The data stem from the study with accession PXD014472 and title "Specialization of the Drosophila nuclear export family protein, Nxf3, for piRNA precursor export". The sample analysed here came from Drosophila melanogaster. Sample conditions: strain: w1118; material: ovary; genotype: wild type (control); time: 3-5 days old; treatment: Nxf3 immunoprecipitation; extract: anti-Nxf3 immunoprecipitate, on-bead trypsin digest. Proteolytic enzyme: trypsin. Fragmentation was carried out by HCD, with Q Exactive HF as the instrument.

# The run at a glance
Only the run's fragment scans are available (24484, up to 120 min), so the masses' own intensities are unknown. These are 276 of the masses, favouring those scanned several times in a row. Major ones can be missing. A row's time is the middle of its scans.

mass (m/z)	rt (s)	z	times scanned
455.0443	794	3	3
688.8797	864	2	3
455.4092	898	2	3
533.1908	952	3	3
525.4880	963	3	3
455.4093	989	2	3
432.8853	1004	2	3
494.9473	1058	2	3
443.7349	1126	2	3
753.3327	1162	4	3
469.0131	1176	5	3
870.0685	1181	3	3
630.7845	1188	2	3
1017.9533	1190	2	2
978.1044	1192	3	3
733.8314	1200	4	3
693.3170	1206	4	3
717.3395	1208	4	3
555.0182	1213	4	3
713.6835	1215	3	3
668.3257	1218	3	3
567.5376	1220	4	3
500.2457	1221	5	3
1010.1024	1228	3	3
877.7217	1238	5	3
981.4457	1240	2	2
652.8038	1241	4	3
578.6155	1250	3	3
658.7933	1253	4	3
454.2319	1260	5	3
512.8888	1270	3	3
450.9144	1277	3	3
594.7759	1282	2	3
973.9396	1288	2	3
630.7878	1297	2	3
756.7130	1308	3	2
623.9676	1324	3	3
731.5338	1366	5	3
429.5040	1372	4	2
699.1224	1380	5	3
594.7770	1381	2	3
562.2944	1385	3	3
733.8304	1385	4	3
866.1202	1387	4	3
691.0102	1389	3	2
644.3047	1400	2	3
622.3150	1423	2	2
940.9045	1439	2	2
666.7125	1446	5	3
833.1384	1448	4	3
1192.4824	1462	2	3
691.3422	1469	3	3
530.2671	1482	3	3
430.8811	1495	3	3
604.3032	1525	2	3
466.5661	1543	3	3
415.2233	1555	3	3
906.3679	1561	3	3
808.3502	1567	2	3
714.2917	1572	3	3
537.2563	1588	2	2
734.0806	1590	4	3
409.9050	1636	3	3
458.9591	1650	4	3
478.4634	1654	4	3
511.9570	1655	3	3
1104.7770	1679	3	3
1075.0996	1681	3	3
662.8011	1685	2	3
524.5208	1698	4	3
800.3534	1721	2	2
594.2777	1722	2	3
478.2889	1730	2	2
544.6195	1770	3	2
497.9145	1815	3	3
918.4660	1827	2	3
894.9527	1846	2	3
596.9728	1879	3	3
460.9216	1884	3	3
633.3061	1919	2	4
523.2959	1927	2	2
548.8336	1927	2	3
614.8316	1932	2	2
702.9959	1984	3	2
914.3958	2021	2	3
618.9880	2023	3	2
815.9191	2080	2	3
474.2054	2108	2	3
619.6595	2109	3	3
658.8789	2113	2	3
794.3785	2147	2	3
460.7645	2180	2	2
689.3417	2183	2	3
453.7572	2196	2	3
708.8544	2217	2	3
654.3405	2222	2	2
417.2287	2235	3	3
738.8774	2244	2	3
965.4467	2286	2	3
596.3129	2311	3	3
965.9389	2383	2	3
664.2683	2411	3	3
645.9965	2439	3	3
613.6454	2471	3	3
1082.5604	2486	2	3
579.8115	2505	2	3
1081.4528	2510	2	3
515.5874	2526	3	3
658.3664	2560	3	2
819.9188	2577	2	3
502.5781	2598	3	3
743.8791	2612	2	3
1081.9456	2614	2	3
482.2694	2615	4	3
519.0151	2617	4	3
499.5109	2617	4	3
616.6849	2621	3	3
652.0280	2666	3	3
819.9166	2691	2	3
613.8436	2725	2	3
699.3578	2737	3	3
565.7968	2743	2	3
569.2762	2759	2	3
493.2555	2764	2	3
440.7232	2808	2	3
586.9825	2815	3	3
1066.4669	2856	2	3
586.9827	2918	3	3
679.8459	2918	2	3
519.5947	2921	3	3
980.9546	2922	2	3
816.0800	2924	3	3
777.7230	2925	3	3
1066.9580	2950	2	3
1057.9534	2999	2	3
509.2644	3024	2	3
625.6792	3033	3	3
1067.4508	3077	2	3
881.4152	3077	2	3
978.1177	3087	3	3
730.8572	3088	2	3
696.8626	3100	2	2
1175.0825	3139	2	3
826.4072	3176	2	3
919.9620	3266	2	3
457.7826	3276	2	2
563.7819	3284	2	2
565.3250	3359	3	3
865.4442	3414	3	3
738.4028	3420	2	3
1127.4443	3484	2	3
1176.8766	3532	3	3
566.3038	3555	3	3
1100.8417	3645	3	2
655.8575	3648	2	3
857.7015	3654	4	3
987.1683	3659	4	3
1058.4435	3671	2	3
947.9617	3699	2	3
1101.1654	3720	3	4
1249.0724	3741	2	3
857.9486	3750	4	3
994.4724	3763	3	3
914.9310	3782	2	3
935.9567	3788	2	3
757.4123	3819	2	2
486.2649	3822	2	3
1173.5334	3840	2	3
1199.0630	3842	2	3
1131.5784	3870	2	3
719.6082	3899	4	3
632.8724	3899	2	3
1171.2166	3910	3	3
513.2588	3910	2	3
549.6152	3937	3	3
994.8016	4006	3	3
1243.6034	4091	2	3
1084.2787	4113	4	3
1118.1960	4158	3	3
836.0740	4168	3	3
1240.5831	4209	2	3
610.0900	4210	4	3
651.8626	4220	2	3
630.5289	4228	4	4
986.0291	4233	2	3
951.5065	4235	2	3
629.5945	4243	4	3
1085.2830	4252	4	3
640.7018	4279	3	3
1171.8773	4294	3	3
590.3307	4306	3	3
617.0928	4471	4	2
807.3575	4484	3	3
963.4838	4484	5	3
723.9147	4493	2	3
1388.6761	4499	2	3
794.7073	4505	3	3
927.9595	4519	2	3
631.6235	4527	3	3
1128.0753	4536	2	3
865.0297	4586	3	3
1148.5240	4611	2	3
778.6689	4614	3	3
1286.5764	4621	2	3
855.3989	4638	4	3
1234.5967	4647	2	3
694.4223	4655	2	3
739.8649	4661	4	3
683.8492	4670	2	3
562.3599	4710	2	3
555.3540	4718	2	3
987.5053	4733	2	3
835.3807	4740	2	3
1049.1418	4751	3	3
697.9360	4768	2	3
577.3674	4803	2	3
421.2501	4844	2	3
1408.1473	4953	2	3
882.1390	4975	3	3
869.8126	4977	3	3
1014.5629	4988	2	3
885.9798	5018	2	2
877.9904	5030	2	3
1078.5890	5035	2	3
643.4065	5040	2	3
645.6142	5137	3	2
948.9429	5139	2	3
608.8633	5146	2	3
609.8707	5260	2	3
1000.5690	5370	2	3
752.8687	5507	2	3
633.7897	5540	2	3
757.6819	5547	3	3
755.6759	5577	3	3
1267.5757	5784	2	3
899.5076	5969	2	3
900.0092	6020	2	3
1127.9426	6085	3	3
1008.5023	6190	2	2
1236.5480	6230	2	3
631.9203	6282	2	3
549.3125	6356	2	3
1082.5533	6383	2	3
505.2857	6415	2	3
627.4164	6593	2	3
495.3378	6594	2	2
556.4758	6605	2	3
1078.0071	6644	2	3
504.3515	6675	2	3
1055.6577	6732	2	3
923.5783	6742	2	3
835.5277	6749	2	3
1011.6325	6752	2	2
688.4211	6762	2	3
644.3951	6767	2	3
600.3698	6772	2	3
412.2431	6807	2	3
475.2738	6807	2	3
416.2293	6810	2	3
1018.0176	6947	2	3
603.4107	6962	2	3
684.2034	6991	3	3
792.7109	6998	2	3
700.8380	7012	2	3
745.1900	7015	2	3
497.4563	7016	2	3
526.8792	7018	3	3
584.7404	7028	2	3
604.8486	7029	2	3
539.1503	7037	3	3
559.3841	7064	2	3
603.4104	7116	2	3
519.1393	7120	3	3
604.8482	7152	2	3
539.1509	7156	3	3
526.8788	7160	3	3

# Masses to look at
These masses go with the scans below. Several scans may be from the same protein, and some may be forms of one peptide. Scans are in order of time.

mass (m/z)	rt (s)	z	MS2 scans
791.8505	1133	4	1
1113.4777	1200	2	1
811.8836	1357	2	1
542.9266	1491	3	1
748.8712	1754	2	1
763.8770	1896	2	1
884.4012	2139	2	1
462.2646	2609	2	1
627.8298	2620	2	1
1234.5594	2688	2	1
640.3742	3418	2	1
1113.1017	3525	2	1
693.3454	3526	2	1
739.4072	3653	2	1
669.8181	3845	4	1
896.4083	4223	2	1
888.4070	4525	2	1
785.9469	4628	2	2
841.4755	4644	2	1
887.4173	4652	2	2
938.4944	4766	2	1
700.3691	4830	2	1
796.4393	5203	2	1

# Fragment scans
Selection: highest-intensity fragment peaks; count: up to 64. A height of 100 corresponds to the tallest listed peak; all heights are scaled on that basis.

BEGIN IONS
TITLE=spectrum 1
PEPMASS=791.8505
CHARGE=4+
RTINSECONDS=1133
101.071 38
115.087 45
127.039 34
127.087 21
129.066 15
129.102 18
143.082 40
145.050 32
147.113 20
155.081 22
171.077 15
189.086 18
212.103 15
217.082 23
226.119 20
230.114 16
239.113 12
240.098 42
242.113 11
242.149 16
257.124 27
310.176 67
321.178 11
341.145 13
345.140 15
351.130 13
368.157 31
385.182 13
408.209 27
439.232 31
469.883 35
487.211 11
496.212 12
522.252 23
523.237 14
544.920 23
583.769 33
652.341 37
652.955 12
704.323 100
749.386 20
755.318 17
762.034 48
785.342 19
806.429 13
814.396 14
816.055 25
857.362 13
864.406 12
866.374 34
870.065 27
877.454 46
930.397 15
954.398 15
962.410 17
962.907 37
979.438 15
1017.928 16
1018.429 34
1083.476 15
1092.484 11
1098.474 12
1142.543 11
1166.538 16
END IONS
Best candidate: AASEQQQQQLQGEQHEHN(deam)NNN(deam)NINSSSK, probability 30%; else AASEQQQQQLQGEQHEHNNN(deam)N(deam)NINSSSK, probability 25%; else AASEQQQQQLQGEQHEHNNN(deam)NNIN(deam)SSSK, probability 5%; else AASEQQQQQLQGEQHEHNN(deam)NN(deam)NINSSSK, probability 5%; else another sequence or form, probability 35%
From: Protein encore (enc, Q8MSX1), if the peptide is right
Peak assignments (best match): 101.071 (imm. Q); 115.087 (a2); 129.102 (y1-H2O); 143.082 (b2); 147.113 (y1); 212.103 (b3-H2O); 230.114 (b3); 321.178 (y3); 341.145 (b4-H2O); 345.140 (int. SEQ); 385.182 (int. QQQ); 408.209 (y4); 487.211 (b5); 522.252 (y5); 749.386 (y7); 864.406 (y8); 954.398 (y17-NH3++); 962.907 (y17++); 979.438 (b17++); 1017.928 (y18-H2O++); 1018.429 (y18-NH3++); 1083.476 (y19++); 1092.484 (y10)

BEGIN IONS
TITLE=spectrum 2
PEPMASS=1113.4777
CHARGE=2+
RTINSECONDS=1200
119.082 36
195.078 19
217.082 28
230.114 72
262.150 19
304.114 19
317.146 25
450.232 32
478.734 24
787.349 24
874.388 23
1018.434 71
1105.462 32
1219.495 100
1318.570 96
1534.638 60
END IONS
Best candidate: not identified

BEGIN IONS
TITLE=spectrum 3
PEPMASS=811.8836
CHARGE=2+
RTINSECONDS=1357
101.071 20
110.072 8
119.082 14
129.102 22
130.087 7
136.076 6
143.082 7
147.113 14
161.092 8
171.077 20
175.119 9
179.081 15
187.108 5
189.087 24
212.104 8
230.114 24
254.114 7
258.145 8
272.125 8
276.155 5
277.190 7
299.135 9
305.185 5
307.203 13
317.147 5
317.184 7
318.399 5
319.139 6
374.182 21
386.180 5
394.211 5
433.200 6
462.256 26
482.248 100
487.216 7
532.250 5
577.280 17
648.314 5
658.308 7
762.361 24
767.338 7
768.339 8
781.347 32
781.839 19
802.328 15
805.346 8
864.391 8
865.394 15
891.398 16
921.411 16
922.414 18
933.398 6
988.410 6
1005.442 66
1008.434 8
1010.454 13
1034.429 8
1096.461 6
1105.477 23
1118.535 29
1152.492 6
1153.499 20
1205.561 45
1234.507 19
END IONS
Best candidate: TSTQSINENADSVEK, probability 99%
From: Karst, isoform E (kst, A8JNJ6)
Peak assignments: 101.071 (imm. Q); 129.102 (y1-H2O); 130.087 (y1-NH3); 147.113 (y1); 161.092 (a2); 171.077 (b2-H2O); 189.087 (b2); 258.145 (y2-H2O); 272.125 (b3-H2O); 276.155 (y2); 299.135 (int. STQ-H2O); 317.147 (int. STQ); 462.256 (y4); 487.216 (b5-H2O); 577.280 (y5); 648.314 (y6); 658.308 (y12-H2O++); 762.361 (y7); 891.398 (y8); 988.410 (y9-NH3); 1005.442 (y9); 1118.535 (y10); 1205.561 (y11)

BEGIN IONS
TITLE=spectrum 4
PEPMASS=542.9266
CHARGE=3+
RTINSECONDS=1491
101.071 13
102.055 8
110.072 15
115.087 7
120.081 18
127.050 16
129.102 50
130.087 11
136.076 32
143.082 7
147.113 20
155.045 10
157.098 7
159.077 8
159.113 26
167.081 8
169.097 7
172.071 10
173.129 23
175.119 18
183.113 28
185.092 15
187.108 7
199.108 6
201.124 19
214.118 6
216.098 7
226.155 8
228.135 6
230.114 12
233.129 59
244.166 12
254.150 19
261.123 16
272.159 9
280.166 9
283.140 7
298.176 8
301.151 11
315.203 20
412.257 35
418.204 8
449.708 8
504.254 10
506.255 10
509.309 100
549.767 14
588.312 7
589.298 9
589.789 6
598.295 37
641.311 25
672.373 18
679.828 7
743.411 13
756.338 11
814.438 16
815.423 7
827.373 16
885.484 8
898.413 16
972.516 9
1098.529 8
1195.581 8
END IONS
Best candidate: GNPYPSLAADHSQNR, probability 99%
From: Large ribosomal subunit protein bL17m (mRpL17, Q9W0S6)
Peak assignments: 101.071 (imm. Q); 110.072 (imm. H); 136.076 (imm. Y); 155.045 (b2-NH3); 172.071 (b2); 175.119 (y1); 254.150 (int. SLA-H2O); 272.159 (int. SLA); 280.166 (int. PSL-H2O); 298.176 (int. PSL); 449.708 (y8++); 504.254 (y4); 506.255 (y9++); 549.767 (y10++); 598.295 (y11++); 641.311 (y5); 679.828 (y12++); 756.338 (y6); 827.373 (y7); 898.413 (y8); 1098.529 (y10); 1195.581 (y11)

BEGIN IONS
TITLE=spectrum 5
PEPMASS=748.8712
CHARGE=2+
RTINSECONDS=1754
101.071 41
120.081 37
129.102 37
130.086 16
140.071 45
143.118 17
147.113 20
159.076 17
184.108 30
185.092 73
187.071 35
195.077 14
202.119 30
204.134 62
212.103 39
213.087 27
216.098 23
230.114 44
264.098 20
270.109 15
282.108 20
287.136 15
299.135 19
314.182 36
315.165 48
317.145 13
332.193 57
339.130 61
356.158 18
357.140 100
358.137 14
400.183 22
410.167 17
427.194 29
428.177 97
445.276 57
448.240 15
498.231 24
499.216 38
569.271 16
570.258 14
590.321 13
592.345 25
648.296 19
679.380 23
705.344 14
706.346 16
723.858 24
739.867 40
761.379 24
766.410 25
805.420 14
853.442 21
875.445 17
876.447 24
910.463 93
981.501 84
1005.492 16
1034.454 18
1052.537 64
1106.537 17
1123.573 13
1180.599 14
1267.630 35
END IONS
Best candidate: QTSGAAAGSSSFLQGK, probability 99%
From: EG:133E12.4 protein (east, O46048)
Peak assignments: 101.071 (a1); 120.081 (imm. F); 129.102 (y1-H2O); 130.086 (y1-NH3); 147.113 (y1); 202.119 (a2); 204.134 (y2); 212.103 (b2-H2O); 213.087 (b2-NH3); 216.098 (int. SGA); 230.114 (b2); 287.136 (int. SGAA); 299.135 (b3-H2O); 314.182 (y3-H2O); 315.165 (y3-NH3); 317.145 (b3); 332.193 (y3); 356.158 (b4-H2O); 357.140 (b4-NH3); 427.194 (b5-H2O); 428.177 (b5-NH3); 445.276 (y4); 498.231 (b6-H2O); 499.216 (b6-NH3); 569.271 (b7-H2O); 570.258 (b7-NH3); 592.345 (y5); 679.380 (y6); 739.867 (p-H2O++); 766.410 (y7); 853.442 (y8); 910.463 (y9); 981.501 (y10); 1034.454 (b12-H2O); 1052.537 (y11); 1123.573 (y12); 1180.599 (y13); 1267.630 (y14)

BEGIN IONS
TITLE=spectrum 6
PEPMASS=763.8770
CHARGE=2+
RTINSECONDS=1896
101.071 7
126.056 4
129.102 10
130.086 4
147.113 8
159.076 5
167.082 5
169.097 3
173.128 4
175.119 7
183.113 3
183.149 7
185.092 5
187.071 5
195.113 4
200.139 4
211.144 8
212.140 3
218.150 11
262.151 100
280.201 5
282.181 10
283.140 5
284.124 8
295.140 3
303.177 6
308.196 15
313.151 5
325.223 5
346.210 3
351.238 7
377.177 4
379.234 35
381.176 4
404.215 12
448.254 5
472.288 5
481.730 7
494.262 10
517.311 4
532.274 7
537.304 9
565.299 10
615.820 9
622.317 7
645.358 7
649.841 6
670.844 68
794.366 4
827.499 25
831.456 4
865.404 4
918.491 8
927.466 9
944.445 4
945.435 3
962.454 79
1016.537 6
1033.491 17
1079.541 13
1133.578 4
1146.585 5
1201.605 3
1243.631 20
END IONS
Best candidate: DAPPLAPASSGVSN(deam)SR, probability 99%
From: EG:133E12.4 protein (east, O46048)
Peak assignments: 159.076 (a2); 169.097 (int. AP); 175.119 (y1); 183.149 (int. PL-CO); 187.071 (b2); 195.113 (int. PP); 211.144 (int. PL); 262.151 (y2); 282.181 (int. PLA); 284.124 (b3); 308.196 (int. PPL); 377.177 (y3); 379.234 (int. APPL); 381.176 (b4); 481.730 (y10++); 494.262 (b5); 537.304 (a6); 565.299 (b6); 622.317 (y13++); 670.844 (y14++); 794.366 (y8); 865.404 (y9); 944.445 (y10-H2O); 945.435 (y10-NH3); 962.454 (y10); 1033.491 (y11); 1146.585 (y12); 1243.631 (y13)

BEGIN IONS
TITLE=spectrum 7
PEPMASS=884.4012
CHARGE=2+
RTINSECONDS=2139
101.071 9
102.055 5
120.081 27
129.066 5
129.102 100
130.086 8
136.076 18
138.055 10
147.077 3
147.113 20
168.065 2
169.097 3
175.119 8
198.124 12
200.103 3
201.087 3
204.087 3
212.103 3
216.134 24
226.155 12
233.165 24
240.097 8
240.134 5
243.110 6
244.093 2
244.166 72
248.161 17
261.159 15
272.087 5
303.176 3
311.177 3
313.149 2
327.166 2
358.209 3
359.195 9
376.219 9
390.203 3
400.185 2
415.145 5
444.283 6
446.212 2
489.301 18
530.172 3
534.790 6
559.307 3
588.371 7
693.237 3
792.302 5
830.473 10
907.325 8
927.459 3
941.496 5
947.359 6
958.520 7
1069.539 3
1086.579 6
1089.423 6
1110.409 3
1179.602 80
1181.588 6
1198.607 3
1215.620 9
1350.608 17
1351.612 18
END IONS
Best candidate: DSSKPDSDDYVDSIPK, probability 90%
From: ATP-dependent RNA helicase p62 (Rm62, P19109)
Peak assignments: 129.102 (y1-H2O); 130.086 (y1-NH3); 136.076 (imm. Y); 147.113 (y1); 226.155 (y2-H2O); 244.166 (y2); 272.087 (b3-H2O); 400.185 (b4-H2O); 415.145 (int. PDSD); 444.283 (y4); 530.172 (int. PDSDD); 559.307 (y5); 693.237 (int. PDSDDY); 947.359 (b9); 1350.608 (y12); 1351.612 (y12 13C)

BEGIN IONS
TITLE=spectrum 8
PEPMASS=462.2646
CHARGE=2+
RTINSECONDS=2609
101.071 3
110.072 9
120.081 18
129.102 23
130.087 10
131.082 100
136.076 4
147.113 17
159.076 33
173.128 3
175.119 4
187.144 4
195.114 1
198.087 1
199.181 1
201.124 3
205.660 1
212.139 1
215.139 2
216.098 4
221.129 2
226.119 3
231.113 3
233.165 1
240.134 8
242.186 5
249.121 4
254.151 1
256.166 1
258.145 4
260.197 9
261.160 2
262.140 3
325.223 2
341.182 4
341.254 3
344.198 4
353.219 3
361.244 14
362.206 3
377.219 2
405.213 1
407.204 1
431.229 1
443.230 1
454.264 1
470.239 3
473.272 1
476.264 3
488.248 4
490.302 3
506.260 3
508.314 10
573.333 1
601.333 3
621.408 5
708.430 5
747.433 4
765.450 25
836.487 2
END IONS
Best candidate: SAGSLFTLK, probability 99%
From: EG:133E12.4 protein (east, O46048)
Peak assignments: 120.081 (imm. F); 129.102 (y1-H2O); 130.087 (y1-NH3); 131.082 (a2); 147.113 (y1); 159.076 (b2); 173.128 (int. SL-CO); 187.144 (int. TL-CO); 198.087 (b3-H2O); 201.124 (int. SL); 215.139 (int. TL); 216.098 (b3); 221.129 (int. FT-CO); 231.113 (int. FT-H2O); 233.165 (int. LF-CO); 240.134 (int. GSL-H2O); 242.186 (y2-H2O); 249.121 (int. FT); 258.145 (int. GSL); 260.197 (y2); 261.160 (int. LF); 344.198 (int. LFT-H2O); 361.244 (y3); 362.206 (int. LFT); 405.213 (int. GSLF); 490.302 (y4-H2O); 508.314 (y4); 708.430 (y6); 747.433 (y7-H2O); 765.450 (y7); 836.487 (y8)

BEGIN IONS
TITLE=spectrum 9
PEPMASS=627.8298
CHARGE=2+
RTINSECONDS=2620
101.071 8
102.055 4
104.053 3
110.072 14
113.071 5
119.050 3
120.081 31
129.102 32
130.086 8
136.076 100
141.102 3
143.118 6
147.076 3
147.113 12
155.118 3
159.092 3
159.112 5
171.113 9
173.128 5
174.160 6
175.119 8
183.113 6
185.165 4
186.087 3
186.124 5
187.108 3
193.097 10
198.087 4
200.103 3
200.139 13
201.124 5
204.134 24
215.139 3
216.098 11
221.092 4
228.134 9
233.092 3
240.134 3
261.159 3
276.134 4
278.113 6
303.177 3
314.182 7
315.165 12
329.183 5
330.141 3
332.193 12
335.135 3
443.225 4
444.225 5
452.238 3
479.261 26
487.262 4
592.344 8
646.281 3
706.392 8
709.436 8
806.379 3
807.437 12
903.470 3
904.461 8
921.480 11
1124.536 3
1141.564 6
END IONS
Best candidate: LGYNTNIFQGK, probability 99%
From: Elongator complex protein 6 (Elp6, Q9VFW4)
Peak assignments: 101.071 (imm. Q); 120.081 (imm. F); 129.102 (y1-H2O); 130.086 (y1-NH3); 136.076 (imm. Y); 143.118 (a2); 147.113 (y1); 171.113 (b2); 186.087 (int. QG); 186.124 (y2-H2O); 187.108 (y2-NH3); 193.097 (int. GY-CO); 198.087 (int. NT-H2O); 200.139 (int. NI-CO); 204.134 (y2); 216.098 (int. NT); 221.092 (int. GY); 228.134 (int. NI); 261.159 (int. IF); 276.134 (int. FQ); 278.113 (int. YN); 314.182 (y3-H2O); 315.165 (y3-NH3); 329.183 (int. TNI); 330.141 (int. NTN); 332.193 (y3); 335.135 (int. GYN); 443.225 (int. NTNI); 452.238 (y8-H2O++); 479.261 (y4); 592.344 (y5); 646.281 (b6-NH3); 706.392 (y6); 807.437 (y7); 903.470 (y8-H2O); 904.461 (y8-NH3); 921.480 (y8); 1124.536 (y10-NH3); 1141.564 (y10)

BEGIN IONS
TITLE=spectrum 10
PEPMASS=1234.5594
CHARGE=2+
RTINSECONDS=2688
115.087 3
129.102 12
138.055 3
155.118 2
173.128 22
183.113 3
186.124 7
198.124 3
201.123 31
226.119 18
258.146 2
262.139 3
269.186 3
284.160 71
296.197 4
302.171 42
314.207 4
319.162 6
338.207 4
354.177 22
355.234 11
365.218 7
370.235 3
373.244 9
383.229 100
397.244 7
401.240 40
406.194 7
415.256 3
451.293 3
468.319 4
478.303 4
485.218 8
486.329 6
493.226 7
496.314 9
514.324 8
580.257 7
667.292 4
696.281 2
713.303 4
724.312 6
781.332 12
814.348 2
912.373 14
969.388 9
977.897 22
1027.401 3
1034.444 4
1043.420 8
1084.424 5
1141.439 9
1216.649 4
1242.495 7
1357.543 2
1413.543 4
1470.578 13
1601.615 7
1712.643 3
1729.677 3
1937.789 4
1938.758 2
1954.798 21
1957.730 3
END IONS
Best candidate: SLTVIPQQMGGNTGGDMGGSSSSGKD, probability 99%
From: EG:133E12.4 protein (east, O46048)
Peak assignments: 173.128 (a2); 183.113 (b2-H2O); 186.124 (int. GK); 198.124 (int. PQ-CO); 201.123 (b2); 226.119 (int. PQ); 262.139 (y2); 284.160 (b3-H2O); 296.197 (int. LTV-H2O); 302.171 (b3); 314.207 (int. LTV); 319.162 (y3); 354.177 (int. PQQ); 373.244 (a4); 383.229 (b4-H2O); 401.240 (b4); 406.194 (y4); 485.218 (int. PQQM); 486.329 (a5); 493.226 (y5); 496.314 (b5-H2O); 514.324 (b5); 580.257 (y6); 667.292 (y7); 724.312 (y8); 781.332 (y9); 912.373 (y10); 969.388 (y21-NH3++); 977.897 (y21++); 1027.401 (y11); 1034.444 (y22++); 1084.424 (y12); 1141.439 (y13); 1242.495 (y14); 1413.543 (y16); 1470.578 (y17); 1601.615 (y18); 1712.643 (y19-NH3); 1729.677 (y19); 1954.798 (y21)

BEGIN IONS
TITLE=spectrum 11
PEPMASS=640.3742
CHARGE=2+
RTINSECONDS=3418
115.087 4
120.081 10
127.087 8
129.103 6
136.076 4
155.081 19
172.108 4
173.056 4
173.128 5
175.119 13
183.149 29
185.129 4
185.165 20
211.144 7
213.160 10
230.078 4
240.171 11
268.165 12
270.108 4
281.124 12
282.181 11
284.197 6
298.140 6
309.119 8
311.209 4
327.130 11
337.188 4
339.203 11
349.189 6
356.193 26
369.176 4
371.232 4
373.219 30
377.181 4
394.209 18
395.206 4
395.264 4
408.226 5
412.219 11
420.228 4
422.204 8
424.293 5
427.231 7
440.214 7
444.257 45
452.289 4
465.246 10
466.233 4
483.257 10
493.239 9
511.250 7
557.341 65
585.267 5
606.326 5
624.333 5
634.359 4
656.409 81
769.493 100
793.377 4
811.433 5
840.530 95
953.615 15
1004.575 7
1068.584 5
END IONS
Best candidate: GDGPIALVLAPTR, probability 99%
From: ATP-dependent RNA helicase p62 (Rm62, P19109)
Peak assignments: 127.087 (int. GP-CO); 155.081 (int. GP); 173.056 (b2); 175.119 (y1); 183.149 (int. PI-CO); 185.129 (int. IA); 185.165 (int. LV-CO); 211.144 (int. PI); 213.160 (int. LV); 230.078 (b3); 268.165 (int. GPI); 270.108 (int. DGP); 282.181 (int. PIA); 284.197 (int. ALV); 309.119 (b4-H2O); 327.130 (b4); 339.203 (int. GPIA); 356.193 (y3-NH3); 373.219 (y3); 395.264 (int. PIAL); 412.219 (a5); 422.204 (b5-H2O); 427.231 (y4-NH3); 440.214 (b5); 444.257 (y4); 483.257 (a6); 493.239 (b6-H2O); 511.250 (b6); 557.341 (y5); 606.326 (b7-H2O); 624.333 (b7); 656.409 (y6); 769.493 (y7); 840.530 (y8); 953.615 (y9); 1004.575 (b11)

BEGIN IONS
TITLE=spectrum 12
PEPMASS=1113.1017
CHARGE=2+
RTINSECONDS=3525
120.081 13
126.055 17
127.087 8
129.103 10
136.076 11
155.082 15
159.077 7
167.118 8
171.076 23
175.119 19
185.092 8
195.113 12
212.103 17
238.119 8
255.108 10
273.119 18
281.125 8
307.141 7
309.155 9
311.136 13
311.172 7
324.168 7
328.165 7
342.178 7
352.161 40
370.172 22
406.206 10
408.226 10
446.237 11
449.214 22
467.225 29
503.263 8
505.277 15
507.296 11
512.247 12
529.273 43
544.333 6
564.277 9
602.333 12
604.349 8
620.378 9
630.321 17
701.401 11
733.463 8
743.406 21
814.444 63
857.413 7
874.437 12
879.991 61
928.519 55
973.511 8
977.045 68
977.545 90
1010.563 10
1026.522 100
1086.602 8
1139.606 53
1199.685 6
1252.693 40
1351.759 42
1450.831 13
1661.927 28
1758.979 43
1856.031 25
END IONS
Best candidate: SAGGPPPPNVVILPDALTPQER, probability 99%
From: EG:133E12.4 protein (east, O46048)
Peak assignments: 127.087 (int. GP-CO); 155.082 (int. GP); 159.077 (b2); 167.118 (int. PP-CO); 175.119 (y1); 195.113 (int. PP); 212.103 (int. PN); 255.108 (b4-H2O); 273.119 (b4); 309.155 (int. PPN); 311.172 (int. PNV); 342.178 (a5); 352.161 (b5-H2O); 370.172 (b5); 406.206 (int. PPPN); 408.226 (int. PPNV); 449.214 (b6-H2O); 467.225 (b6); 503.263 (int. PPPPN); 505.277 (int. PPPNV); 507.296 (int. PPNVV); 512.247 (y4-NH3); 529.273 (y4); 564.277 (b7); 602.333 (int. PPPPNV); 604.349 (int. PPPNVV); 620.378 (int. PPNVVI); 630.321 (y5); 743.406 (y6); 814.444 (y7); 857.413 (b10-NH3); 874.437 (b10); 879.991 (y16++); 928.519 (y17++); 973.511 (b11); 977.045 (y18++); 977.545 (y18++ 13C); 1026.522 (y9); 1086.602 (b12); 1139.606 (y10); 1199.685 (b13); 1252.693 (y11); 1351.759 (y12); 1450.831 (y13); 1661.927 (y15); 1758.979 (y16); 1856.031 (y17)

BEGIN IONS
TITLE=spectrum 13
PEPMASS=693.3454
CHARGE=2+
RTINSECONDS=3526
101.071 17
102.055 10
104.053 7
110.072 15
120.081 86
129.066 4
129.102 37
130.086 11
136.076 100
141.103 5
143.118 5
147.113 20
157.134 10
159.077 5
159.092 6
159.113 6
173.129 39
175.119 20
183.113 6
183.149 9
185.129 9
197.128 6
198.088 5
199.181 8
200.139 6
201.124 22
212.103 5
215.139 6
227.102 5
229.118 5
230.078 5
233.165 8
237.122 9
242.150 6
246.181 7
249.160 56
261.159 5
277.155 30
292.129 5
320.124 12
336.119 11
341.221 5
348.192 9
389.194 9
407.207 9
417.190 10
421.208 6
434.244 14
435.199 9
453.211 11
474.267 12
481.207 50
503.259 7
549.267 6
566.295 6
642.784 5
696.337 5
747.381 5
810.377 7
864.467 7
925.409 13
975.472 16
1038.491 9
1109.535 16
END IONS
Best candidate: YLALDNFDGMVK, probability 99%
From: Cytoplasmic FMR1-interacting protein (Cyfip, Q9VF87)
Peak assignments: 104.053 (imm. M); 120.081 (imm. F); 129.102 (y1-H2O); 130.086 (y1-NH3); 136.076 (imm. Y); 147.113 (y1); 157.134 (int. LA-CO); 185.129 (int. LA); 201.124 (int. LD-CO); 229.118 (int. LD); 230.078 (int. DN); 246.181 (y2); 249.160 (a2); 277.155 (b2); 320.124 (int. FDG); 348.192 (b3); 434.244 (y4); 549.267 (y5); 696.337 (y6); 810.377 (y7); 925.409 (y8); 1038.491 (y9); 1109.535 (y10)

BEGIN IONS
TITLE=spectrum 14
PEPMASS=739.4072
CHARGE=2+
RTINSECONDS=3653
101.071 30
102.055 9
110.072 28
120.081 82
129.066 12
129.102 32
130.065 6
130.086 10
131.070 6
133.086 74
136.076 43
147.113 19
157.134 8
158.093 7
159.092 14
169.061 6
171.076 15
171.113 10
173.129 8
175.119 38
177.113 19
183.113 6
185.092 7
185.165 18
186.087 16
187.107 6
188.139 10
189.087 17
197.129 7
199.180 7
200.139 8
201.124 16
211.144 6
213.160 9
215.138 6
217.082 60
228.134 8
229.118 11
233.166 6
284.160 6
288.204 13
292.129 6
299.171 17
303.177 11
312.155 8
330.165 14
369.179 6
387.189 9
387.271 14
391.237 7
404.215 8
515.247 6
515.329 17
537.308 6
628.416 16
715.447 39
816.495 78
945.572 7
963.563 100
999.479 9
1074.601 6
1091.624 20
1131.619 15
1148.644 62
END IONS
Best candidate: TDLGQFTSLQVLR, probability 99%
From: Nucleoporin Nup37 (Nup37, Q9VBU8)
Peak assignments: 101.071 (imm. Q); 120.081 (imm. F); 158.093 (y1-NH3); 171.113 (int. LG); 173.129 (int. SL-CO); 175.119 (y1); 183.113 (int. SL-H2O); 185.165 (int. VL-CO); 186.087 (int. GQ); 189.087 (a2); 200.139 (int. QV-CO); 201.124 (int. SL); 213.160 (int. VL); 217.082 (b2); 228.134 (int. QV); 229.118 (int. DL); 288.204 (y2); 299.171 (int. LGQ); 312.155 (b3-H2O); 330.165 (b3); 369.179 (b4-H2O); 387.189 (b4); 387.271 (y3); 515.247 (b5); 515.329 (y4); 537.308 (y9-H2O++); 628.416 (y5); 715.447 (y6); 816.495 (y7); 963.563 (y8); 1074.601 (y9-NH3); 1091.624 (y9); 1131.619 (y10-NH3); 1148.644 (y10)

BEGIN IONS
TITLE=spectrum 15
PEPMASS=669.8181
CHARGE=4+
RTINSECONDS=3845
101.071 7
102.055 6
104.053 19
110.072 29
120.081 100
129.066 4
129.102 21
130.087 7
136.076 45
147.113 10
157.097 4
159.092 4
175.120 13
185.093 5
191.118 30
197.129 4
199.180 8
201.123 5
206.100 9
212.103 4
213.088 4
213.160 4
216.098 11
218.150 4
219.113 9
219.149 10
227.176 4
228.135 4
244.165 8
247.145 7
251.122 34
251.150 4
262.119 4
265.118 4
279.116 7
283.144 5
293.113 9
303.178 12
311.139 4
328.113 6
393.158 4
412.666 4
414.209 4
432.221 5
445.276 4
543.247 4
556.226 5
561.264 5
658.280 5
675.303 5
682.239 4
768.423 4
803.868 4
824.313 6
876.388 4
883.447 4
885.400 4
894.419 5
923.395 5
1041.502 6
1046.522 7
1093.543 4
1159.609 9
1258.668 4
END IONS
Best candidate: MFNTTPDDLDMHVIYDVSHNIAK, probability 99%
From: RNA-splicing ligase RtcB homolog (RtcB, Q9VIW7)
Peak assignments: 104.053 (imm. M); 110.072 (imm. H); 120.081 (imm. F); 129.102 (y1-H2O); 130.087 (y1-NH3); 136.076 (imm. Y); 147.113 (y1); 185.093 (int. PD-CO); 201.123 (y2-NH3); 213.088 (int. PD); 213.160 (int. VI); 216.098 (int. NT); 218.150 (y2); 228.135 (int. NI); 251.122 (a2); 262.119 (int. FN); 279.116 (b2); 328.113 (int. PDD); 393.158 (b3); 445.276 (y4); 556.226 (int. PDDLD); 1041.502 (y18++); 1046.522 (y9); 1159.609 (y10); 1258.668 (y11)

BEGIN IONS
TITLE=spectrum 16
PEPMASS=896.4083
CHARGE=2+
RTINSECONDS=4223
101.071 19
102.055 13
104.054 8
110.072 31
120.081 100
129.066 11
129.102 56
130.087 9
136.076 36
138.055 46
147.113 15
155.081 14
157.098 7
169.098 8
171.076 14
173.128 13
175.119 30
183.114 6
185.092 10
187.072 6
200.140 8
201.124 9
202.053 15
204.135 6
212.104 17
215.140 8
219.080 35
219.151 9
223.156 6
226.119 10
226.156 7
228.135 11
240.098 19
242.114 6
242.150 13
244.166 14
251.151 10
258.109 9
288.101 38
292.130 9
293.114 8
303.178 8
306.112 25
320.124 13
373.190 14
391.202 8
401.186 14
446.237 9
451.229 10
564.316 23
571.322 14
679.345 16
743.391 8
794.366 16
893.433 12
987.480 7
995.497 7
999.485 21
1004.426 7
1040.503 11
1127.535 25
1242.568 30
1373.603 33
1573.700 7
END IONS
Best candidate: AM(ox)SIMN(deam)SFVN(deam)DIFER, probability 90%
From: Histone H2B (His2B, P02283)
Peak assignments: 102.055 (imm. E); 104.054 (imm. M); 120.081 (imm. F); 155.081 (b2-CH4SO); 173.128 (int. SI-CO); 175.119 (y1); 183.114 (int. SI-H2O); 201.124 (int. SI); 219.080 (b2); 242.114 (b3-CH4SO); 288.101 (b3-H2O); 306.112 (b3); 401.186 (b4-H2O); 451.229 (y3); 564.316 (y4); 679.345 (y5); 794.366 (y6); 893.433 (y7); 1040.503 (y8); 1127.535 (y9); 1242.568 (y10); 1373.603 (y11)

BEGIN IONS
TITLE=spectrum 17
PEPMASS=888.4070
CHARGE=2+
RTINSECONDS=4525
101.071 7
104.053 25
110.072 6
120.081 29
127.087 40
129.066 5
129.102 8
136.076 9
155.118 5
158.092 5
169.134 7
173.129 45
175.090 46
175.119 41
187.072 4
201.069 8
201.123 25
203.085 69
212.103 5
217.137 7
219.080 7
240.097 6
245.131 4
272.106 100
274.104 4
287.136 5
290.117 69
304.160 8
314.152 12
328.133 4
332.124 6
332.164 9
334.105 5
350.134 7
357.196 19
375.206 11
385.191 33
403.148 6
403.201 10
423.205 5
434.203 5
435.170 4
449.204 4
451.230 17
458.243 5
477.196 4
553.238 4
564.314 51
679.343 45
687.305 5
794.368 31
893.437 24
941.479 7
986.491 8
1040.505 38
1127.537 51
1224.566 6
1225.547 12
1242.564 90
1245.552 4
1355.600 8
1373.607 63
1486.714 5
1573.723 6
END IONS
Compared with scan 16, this peptide measures about 16.00 Da lighter. The peaks in common include scan 16's y4, y5, y6, y7, y8, y9, y10 and y11. Moved by the same mass: that scan's b3 to 290.117.
Best candidate: AMSIMN(deam)SFVN(deam)DIFER, probability 99%
From: Histone H2B (His2B, P02283)
Peak assignments: 104.053 (imm. M); 120.081 (imm. F); 158.092 (y1-NH3); 173.129 (int. SI-CO); 175.090 (a2); 175.119 (y1); 201.069 (int. MS-H2O); 201.123 (int. SI); 203.085 (b2); 217.137 (int. IM-CO); 219.080 (int. MS); 245.131 (int. IM); 272.106 (b3-H2O); 287.136 (y2-NH3); 290.117 (b3); 304.160 (y2); 314.152 (int. MSI-H2O); 332.124 (int. N(deam)SF-H2O); 332.164 (int. MSI); 334.105 (int. MN(deam)S); 350.134 (int. N(deam)SF); 375.206 (a4); 385.191 (b4-H2O); 403.201 (b4); 434.203 (y3-NH3); 449.204 (int. N(deam)SFV); 451.230 (y3); 477.196 (int. FVN(deam)D); 564.314 (y4); 679.343 (y5); 687.305 (y11++); 794.368 (y6); 893.437 (y7); 1040.505 (y8); 1127.537 (y9); 1225.547 (y10-NH3); 1242.564 (y10); 1355.600 (y11-H2O); 1373.607 (y11); 1573.723 (y13)

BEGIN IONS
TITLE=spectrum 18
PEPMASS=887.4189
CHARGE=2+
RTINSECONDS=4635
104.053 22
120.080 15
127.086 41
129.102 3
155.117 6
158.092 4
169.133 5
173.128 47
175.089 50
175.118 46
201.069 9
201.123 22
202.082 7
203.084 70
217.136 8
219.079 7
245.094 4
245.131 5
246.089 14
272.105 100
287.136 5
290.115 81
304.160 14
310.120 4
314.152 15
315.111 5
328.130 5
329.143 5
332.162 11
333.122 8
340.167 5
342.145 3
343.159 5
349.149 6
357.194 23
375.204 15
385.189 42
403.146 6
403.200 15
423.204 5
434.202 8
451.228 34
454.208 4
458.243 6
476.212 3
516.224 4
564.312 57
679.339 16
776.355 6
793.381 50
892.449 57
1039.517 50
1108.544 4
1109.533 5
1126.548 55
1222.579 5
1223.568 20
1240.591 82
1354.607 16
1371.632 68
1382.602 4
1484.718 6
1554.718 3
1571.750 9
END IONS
Relative to scan 17, this peptide measures about 1.98 Da lighter. Shared peaks include scan 17's b2, b3, b4, y1, y2, y3, y4 and y5. Shifted by that mass: that scan's y10 to 1240.591, y11 to 1371.632, y13 to 1571.750.
Best candidate: AMSIMNSFVNDIFER, probability 99%
From: Histone H2B (His2B, P02283)
Peak assignments: 104.053 (imm. M); 120.080 (imm. F); 158.092 (y1-NH3); 173.128 (int. SI-CO); 175.089 (a2); 175.118 (y1); 201.069 (int. MS-H2O); 201.123 (int. SI); 202.082 (int. NS); 203.084 (b2); 217.136 (int. IM-CO); 219.079 (int. MS); 245.131 (int. IM); 246.089 (int. MN); 272.105 (b3-H2O); 287.136 (y2-NH3); 290.115 (b3); 304.160 (y2); 314.152 (int. MSI-H2O); 315.111 (int. MNS-H2O); 329.143 (int. VND); 332.162 (int. MSI); 333.122 (int. MNS); 343.159 (int. NDI); 349.149 (int. NSF); 375.204 (a4); 385.189 (b4-H2O); 403.200 (b4); 434.202 (y3-NH3); 451.228 (y3); 476.212 (int. FVND); 516.224 (b5-H2O); 564.312 (y4); 679.339 (y5); 776.355 (y6-NH3); 793.381 (y6); 892.449 (y7); 1039.517 (y8); 1108.544 (y9-H2O); 1126.548 (y9); 1222.579 (y10-H2O); 1223.568 (y10-NH3); 1240.591 (y10); 1354.607 (y11-NH3); 1371.632 (y11); 1484.718 (y12); 1554.718 (y13-NH3); 1571.750 (y13)

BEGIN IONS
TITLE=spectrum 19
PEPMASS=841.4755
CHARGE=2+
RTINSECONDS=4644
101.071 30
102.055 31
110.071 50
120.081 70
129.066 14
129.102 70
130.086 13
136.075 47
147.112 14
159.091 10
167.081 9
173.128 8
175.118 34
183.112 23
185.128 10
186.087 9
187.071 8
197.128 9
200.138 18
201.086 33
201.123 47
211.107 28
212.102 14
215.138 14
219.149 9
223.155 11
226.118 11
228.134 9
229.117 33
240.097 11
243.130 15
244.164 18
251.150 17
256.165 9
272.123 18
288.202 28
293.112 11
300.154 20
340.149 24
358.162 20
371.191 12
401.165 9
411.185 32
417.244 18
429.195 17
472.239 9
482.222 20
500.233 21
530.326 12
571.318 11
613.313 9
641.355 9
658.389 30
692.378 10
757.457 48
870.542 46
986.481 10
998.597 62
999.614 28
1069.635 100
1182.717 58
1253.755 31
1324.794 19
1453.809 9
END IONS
Best candidate: EVEAALAQLVQLELR, probability 99%
From: AaRS-interacting multifunctional protein 1 (AIMP1, A1Z7K8)
Peak assignments: 101.071 (imm. Q); 102.055 (a1); 175.118 (y1); 185.128 (int. AL); 200.138 (int. VQ-CO); 201.086 (int. EA); 201.123 (a2); 211.107 (b2-H2O); 228.134 (int. VQ); 229.117 (b2); 256.165 (int. AAL); 272.123 (int. EAA); 288.202 (y2); 300.154 (int. VEA); 340.149 (b3-H2O); 358.162 (b3); 371.191 (int. QLE); 411.185 (b4-H2O); 417.244 (y3); 429.195 (b4); 472.239 (a5); 482.222 (b5-H2O); 500.233 (b5); 530.326 (y4); 613.313 (b6); 641.355 (y5-NH3); 658.389 (y5); 757.457 (y6); 870.542 (y7); 998.597 (y8); 1069.635 (y9); 1182.717 (y10); 1253.755 (y11); 1324.794 (y12)

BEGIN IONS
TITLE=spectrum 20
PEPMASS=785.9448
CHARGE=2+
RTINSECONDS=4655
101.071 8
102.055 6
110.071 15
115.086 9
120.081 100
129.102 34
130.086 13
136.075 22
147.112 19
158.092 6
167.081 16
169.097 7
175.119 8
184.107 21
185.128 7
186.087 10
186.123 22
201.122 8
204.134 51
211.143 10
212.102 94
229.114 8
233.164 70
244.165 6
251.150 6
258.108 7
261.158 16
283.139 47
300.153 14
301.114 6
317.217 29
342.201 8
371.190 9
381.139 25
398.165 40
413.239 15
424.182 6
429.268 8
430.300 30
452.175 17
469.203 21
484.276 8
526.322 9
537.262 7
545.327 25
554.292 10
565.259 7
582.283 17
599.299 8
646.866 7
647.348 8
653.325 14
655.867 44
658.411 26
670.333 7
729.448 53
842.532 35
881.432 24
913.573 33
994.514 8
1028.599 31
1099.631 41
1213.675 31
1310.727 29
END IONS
Best candidate: LFPNADALALDLLGK, probability 99%
From: Mitogen-activated protein kinase ERK-A (rl, P40417)
Peak assignments: 120.081 (imm. F); 129.102 (y1-H2O); 130.086 (y1-NH3); 147.112 (y1); 158.092 (int. NA-CO); 184.107 (int. PN-CO); 185.128 (int. AL); 186.087 (int. NA); 186.123 (y2-H2O); 204.134 (y2); 212.102 (int. PN); 233.164 (a2); 258.108 (int. ADA); 261.158 (b2); 283.139 (int. PNA); 300.153 (int. DAL); 301.114 (int. NAD); 317.217 (y3); 342.201 (int. LDL); 371.190 (int. ADAL); 398.165 (int. PNAD); 413.239 (int. LALD); 430.300 (y4); 469.203 (int. PNADA); 545.327 (y5); 582.283 (int. PNADAL); 646.866 (y13-H2O++); 647.348 (y13-NH3++); 655.867 (y13++); 658.411 (y6); 729.448 (y7); 842.532 (y8); 913.573 (y9); 1028.599 (y10); 1099.631 (y11); 1213.675 (y12); 1310.727 (y13)

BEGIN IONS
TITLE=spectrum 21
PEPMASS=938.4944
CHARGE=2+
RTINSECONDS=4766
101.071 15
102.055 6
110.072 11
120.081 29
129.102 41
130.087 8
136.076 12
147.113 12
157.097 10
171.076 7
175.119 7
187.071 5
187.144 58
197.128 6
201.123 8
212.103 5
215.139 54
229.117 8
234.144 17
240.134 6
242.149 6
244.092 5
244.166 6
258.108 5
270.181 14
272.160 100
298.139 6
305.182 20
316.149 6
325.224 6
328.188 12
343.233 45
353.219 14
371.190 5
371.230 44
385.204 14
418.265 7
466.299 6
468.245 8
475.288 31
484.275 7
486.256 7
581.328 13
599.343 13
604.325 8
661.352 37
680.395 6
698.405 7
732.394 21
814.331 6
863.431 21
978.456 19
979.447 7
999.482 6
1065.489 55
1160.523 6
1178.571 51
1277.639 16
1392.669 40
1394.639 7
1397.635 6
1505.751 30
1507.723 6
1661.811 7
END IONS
Best candidate: TLGVIDVLSDMAGEGLASK, probability 99%
From: Elongator complex protein 6 (Elp6, Q9VFW4)
Peak assignments: 102.055 (imm. E); 129.102 (y1-H2O); 130.087 (y1-NH3); 147.113 (y1); 157.097 (int. GV); 187.071 (int. GE); 187.144 (a2); 197.128 (b2-H2O); 201.123 (int. LS); 215.139 (b2); 229.117 (int. ID); 234.144 (y2); 242.149 (int. GLA); 244.092 (int. GEG); 244.166 (a3); 258.108 (int. AGE); 270.181 (int. LGV); 272.160 (b3); 298.139 (int. LSD-H2O); 305.182 (y3); 316.149 (int. LSD); 328.188 (int. VID); 343.233 (a4); 353.219 (b4-H2O); 371.190 (int. EGLA); 371.230 (b4); 418.265 (y4); 466.299 (b5-H2O); 475.288 (y5); 581.328 (b6-H2O); 599.343 (b6); 604.325 (y6); 661.352 (y7); 680.395 (b7-H2O); 698.405 (b7); 732.394 (y8); 863.431 (y9); 978.456 (y10); 1065.489 (y11); 1178.571 (y12); 1277.639 (y13); 1392.669 (y14); 1505.751 (y15)

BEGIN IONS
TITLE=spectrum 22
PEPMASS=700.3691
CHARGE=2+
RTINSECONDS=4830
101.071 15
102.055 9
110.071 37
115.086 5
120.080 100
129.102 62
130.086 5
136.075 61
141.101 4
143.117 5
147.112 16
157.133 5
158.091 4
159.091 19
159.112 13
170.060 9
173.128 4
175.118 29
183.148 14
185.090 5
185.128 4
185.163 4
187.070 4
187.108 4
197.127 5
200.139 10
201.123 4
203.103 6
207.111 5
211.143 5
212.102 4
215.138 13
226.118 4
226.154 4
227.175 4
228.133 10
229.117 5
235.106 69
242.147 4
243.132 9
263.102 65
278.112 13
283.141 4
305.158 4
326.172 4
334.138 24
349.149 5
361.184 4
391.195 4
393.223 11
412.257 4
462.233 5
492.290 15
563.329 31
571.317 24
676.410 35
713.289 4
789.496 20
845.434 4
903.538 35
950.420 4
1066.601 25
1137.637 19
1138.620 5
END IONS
Best candidate: DFAYNLIAVAFR, probability 99%
From: Nucleoporin Nup37 (Nup37, Q9VBU8)
Peak assignments: 120.080 (imm. F); 136.075 (imm. Y); 157.133 (int. IA-CO); 158.091 (y1-NH3); 175.118 (y1); 185.128 (int. IA); 200.139 (int. NL-CO); 227.175 (int. LI); 228.133 (int. NL); 235.106 (a2); 242.147 (int. AVA); 263.102 (b2); 278.112 (int. YN); 305.158 (y2-NH3); 334.138 (b3); 349.149 (int. AYN); 391.195 (int. YNL); 393.223 (y3); 412.257 (int. NLIA); 462.233 (int. AYNL); 492.290 (y4); 563.329 (y5); 676.410 (y6); 789.496 (y7); 903.538 (y8); 1066.601 (y9); 1137.637 (y10)

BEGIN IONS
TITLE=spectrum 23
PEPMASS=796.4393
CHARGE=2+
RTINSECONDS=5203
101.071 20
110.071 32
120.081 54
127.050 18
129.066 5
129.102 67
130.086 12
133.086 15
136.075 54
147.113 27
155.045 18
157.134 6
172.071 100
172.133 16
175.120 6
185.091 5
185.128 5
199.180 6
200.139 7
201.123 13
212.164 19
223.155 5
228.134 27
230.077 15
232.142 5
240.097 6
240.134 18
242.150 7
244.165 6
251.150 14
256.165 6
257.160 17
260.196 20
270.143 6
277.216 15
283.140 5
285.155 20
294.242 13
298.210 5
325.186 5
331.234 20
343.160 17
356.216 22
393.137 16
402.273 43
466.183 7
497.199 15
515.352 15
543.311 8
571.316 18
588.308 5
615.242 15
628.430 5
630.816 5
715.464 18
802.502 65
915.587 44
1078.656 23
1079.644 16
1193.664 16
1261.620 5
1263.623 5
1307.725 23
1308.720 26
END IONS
Best candidate: GNINDYLSSLIAALK, probability 99%
From: Lipid storage droplets surface-binding protein 2 (Lsd-2, Q9VXY7)
Peak assignments: 129.102 (y1-H2O); 130.086 (y1-NH3); 136.075 (imm. Y); 147.113 (y1); 155.045 (b2-NH3); 157.134 (int. IA-CO); 172.071 (b2); 185.128 (int. IA); 200.139 (int. NI-CO); 201.123 (int. LS); 228.134 (int. NI); 230.077 (int. ND); 256.165 (int. IAA); 257.160 (a3); 260.196 (y2); 285.155 (b3); 298.210 (int. LIA); 331.234 (y3); 343.160 (int. IND); 393.137 (int. NDY); 402.273 (y4); 497.199 (b5-NH3); 515.352 (y5); 628.430 (y6); 715.464 (y7); 802.502 (y8); 915.587 (y9); 1078.656 (y10); 1193.664 (y11); 1261.620 (b12); 1307.725 (y12); 1308.720 (y12 13C)

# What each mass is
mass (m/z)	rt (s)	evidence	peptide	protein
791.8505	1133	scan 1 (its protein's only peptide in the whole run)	AASEQQQQQLQGEQHEHN(deam)NNN(deam)NINSSSK (only a guess)	enc, if the peptide is right (rests on one peptide)
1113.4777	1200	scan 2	not assigned	-
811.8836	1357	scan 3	TSTQSINENADSVEK	kst
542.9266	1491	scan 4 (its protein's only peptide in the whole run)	GNPYPSLAADHSQNR	mRpL17 (rests on one peptide)
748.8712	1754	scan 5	QTSGAAAGSSSFLQGK	east
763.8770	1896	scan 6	DAPPLAPASSGVSN(deam)SR	east
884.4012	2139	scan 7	DSSKPDSDDYVDSIPK	Rm62
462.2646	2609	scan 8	SAGSLFTLK	east
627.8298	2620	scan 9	LGYNTNIFQGK	Elp6
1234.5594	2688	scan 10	SLTVIPQQMGGNTGGDMGGSSSSGKD	east
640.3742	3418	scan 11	GDGPIALVLAPTR	Rm62
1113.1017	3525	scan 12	SAGGPPPPNVVILPDALTPQER	east
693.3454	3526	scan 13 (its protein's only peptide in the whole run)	YLALDNFDGMVK	Cyfip (rests on one peptide)
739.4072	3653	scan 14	TDLGQFTSLQVLR	Nup37
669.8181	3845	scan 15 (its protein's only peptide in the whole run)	MFNTTPDDLDMHVIYDVSHNIAK	RtcB (rests on one peptide)
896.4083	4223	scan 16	AM(ox)SIMN(deam)SFVN(deam)DIFER	His2B
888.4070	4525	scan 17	AMSIMN(deam)SFVN(deam)DIFER	His2B
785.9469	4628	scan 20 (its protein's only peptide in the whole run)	LFPNADALALDLLGK	rl (rests on one peptide)
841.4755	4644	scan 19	EVEAALAQLVQLELR	AIMP1
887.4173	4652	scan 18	AMSIMNSFVNDIFER	His2B
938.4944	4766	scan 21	TLGVIDVLSDMAGEGLASK	Elp6
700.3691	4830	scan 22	DFAYNLIAVAFR	Nup37
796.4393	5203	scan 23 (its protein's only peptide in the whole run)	GNINDYLSSLIAALK	Lsd-2 (rests on one peptide)

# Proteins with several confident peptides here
- Scans 5, 6, 8, 10 and 12: 5 peptides of EG:133E12.4 protein (east, O46048). These scans cover residues 1873-1888, 1997-2012, 2039-2060, 2289-2297 and 2317-2342 of its 2342 residues.
- Scans 7 and 11: 2 peptides of ATP-dependent RNA helicase p62 (Rm62, P19109). These scans cover residues 102-117 and 352-364 of its 719 residues.
- Scans 9 and 21: 2 peptides of Elongator complex protein 6 (Elp6, Q9VFW4). These scans cover residues 68-97 of its 251 residues.
- Scans 14 and 22: 2 peptides of Nucleoporin Nup37 (Nup37, Q9VBU8). These scans cover residues 26-37 and 105-117 of its 320 residues.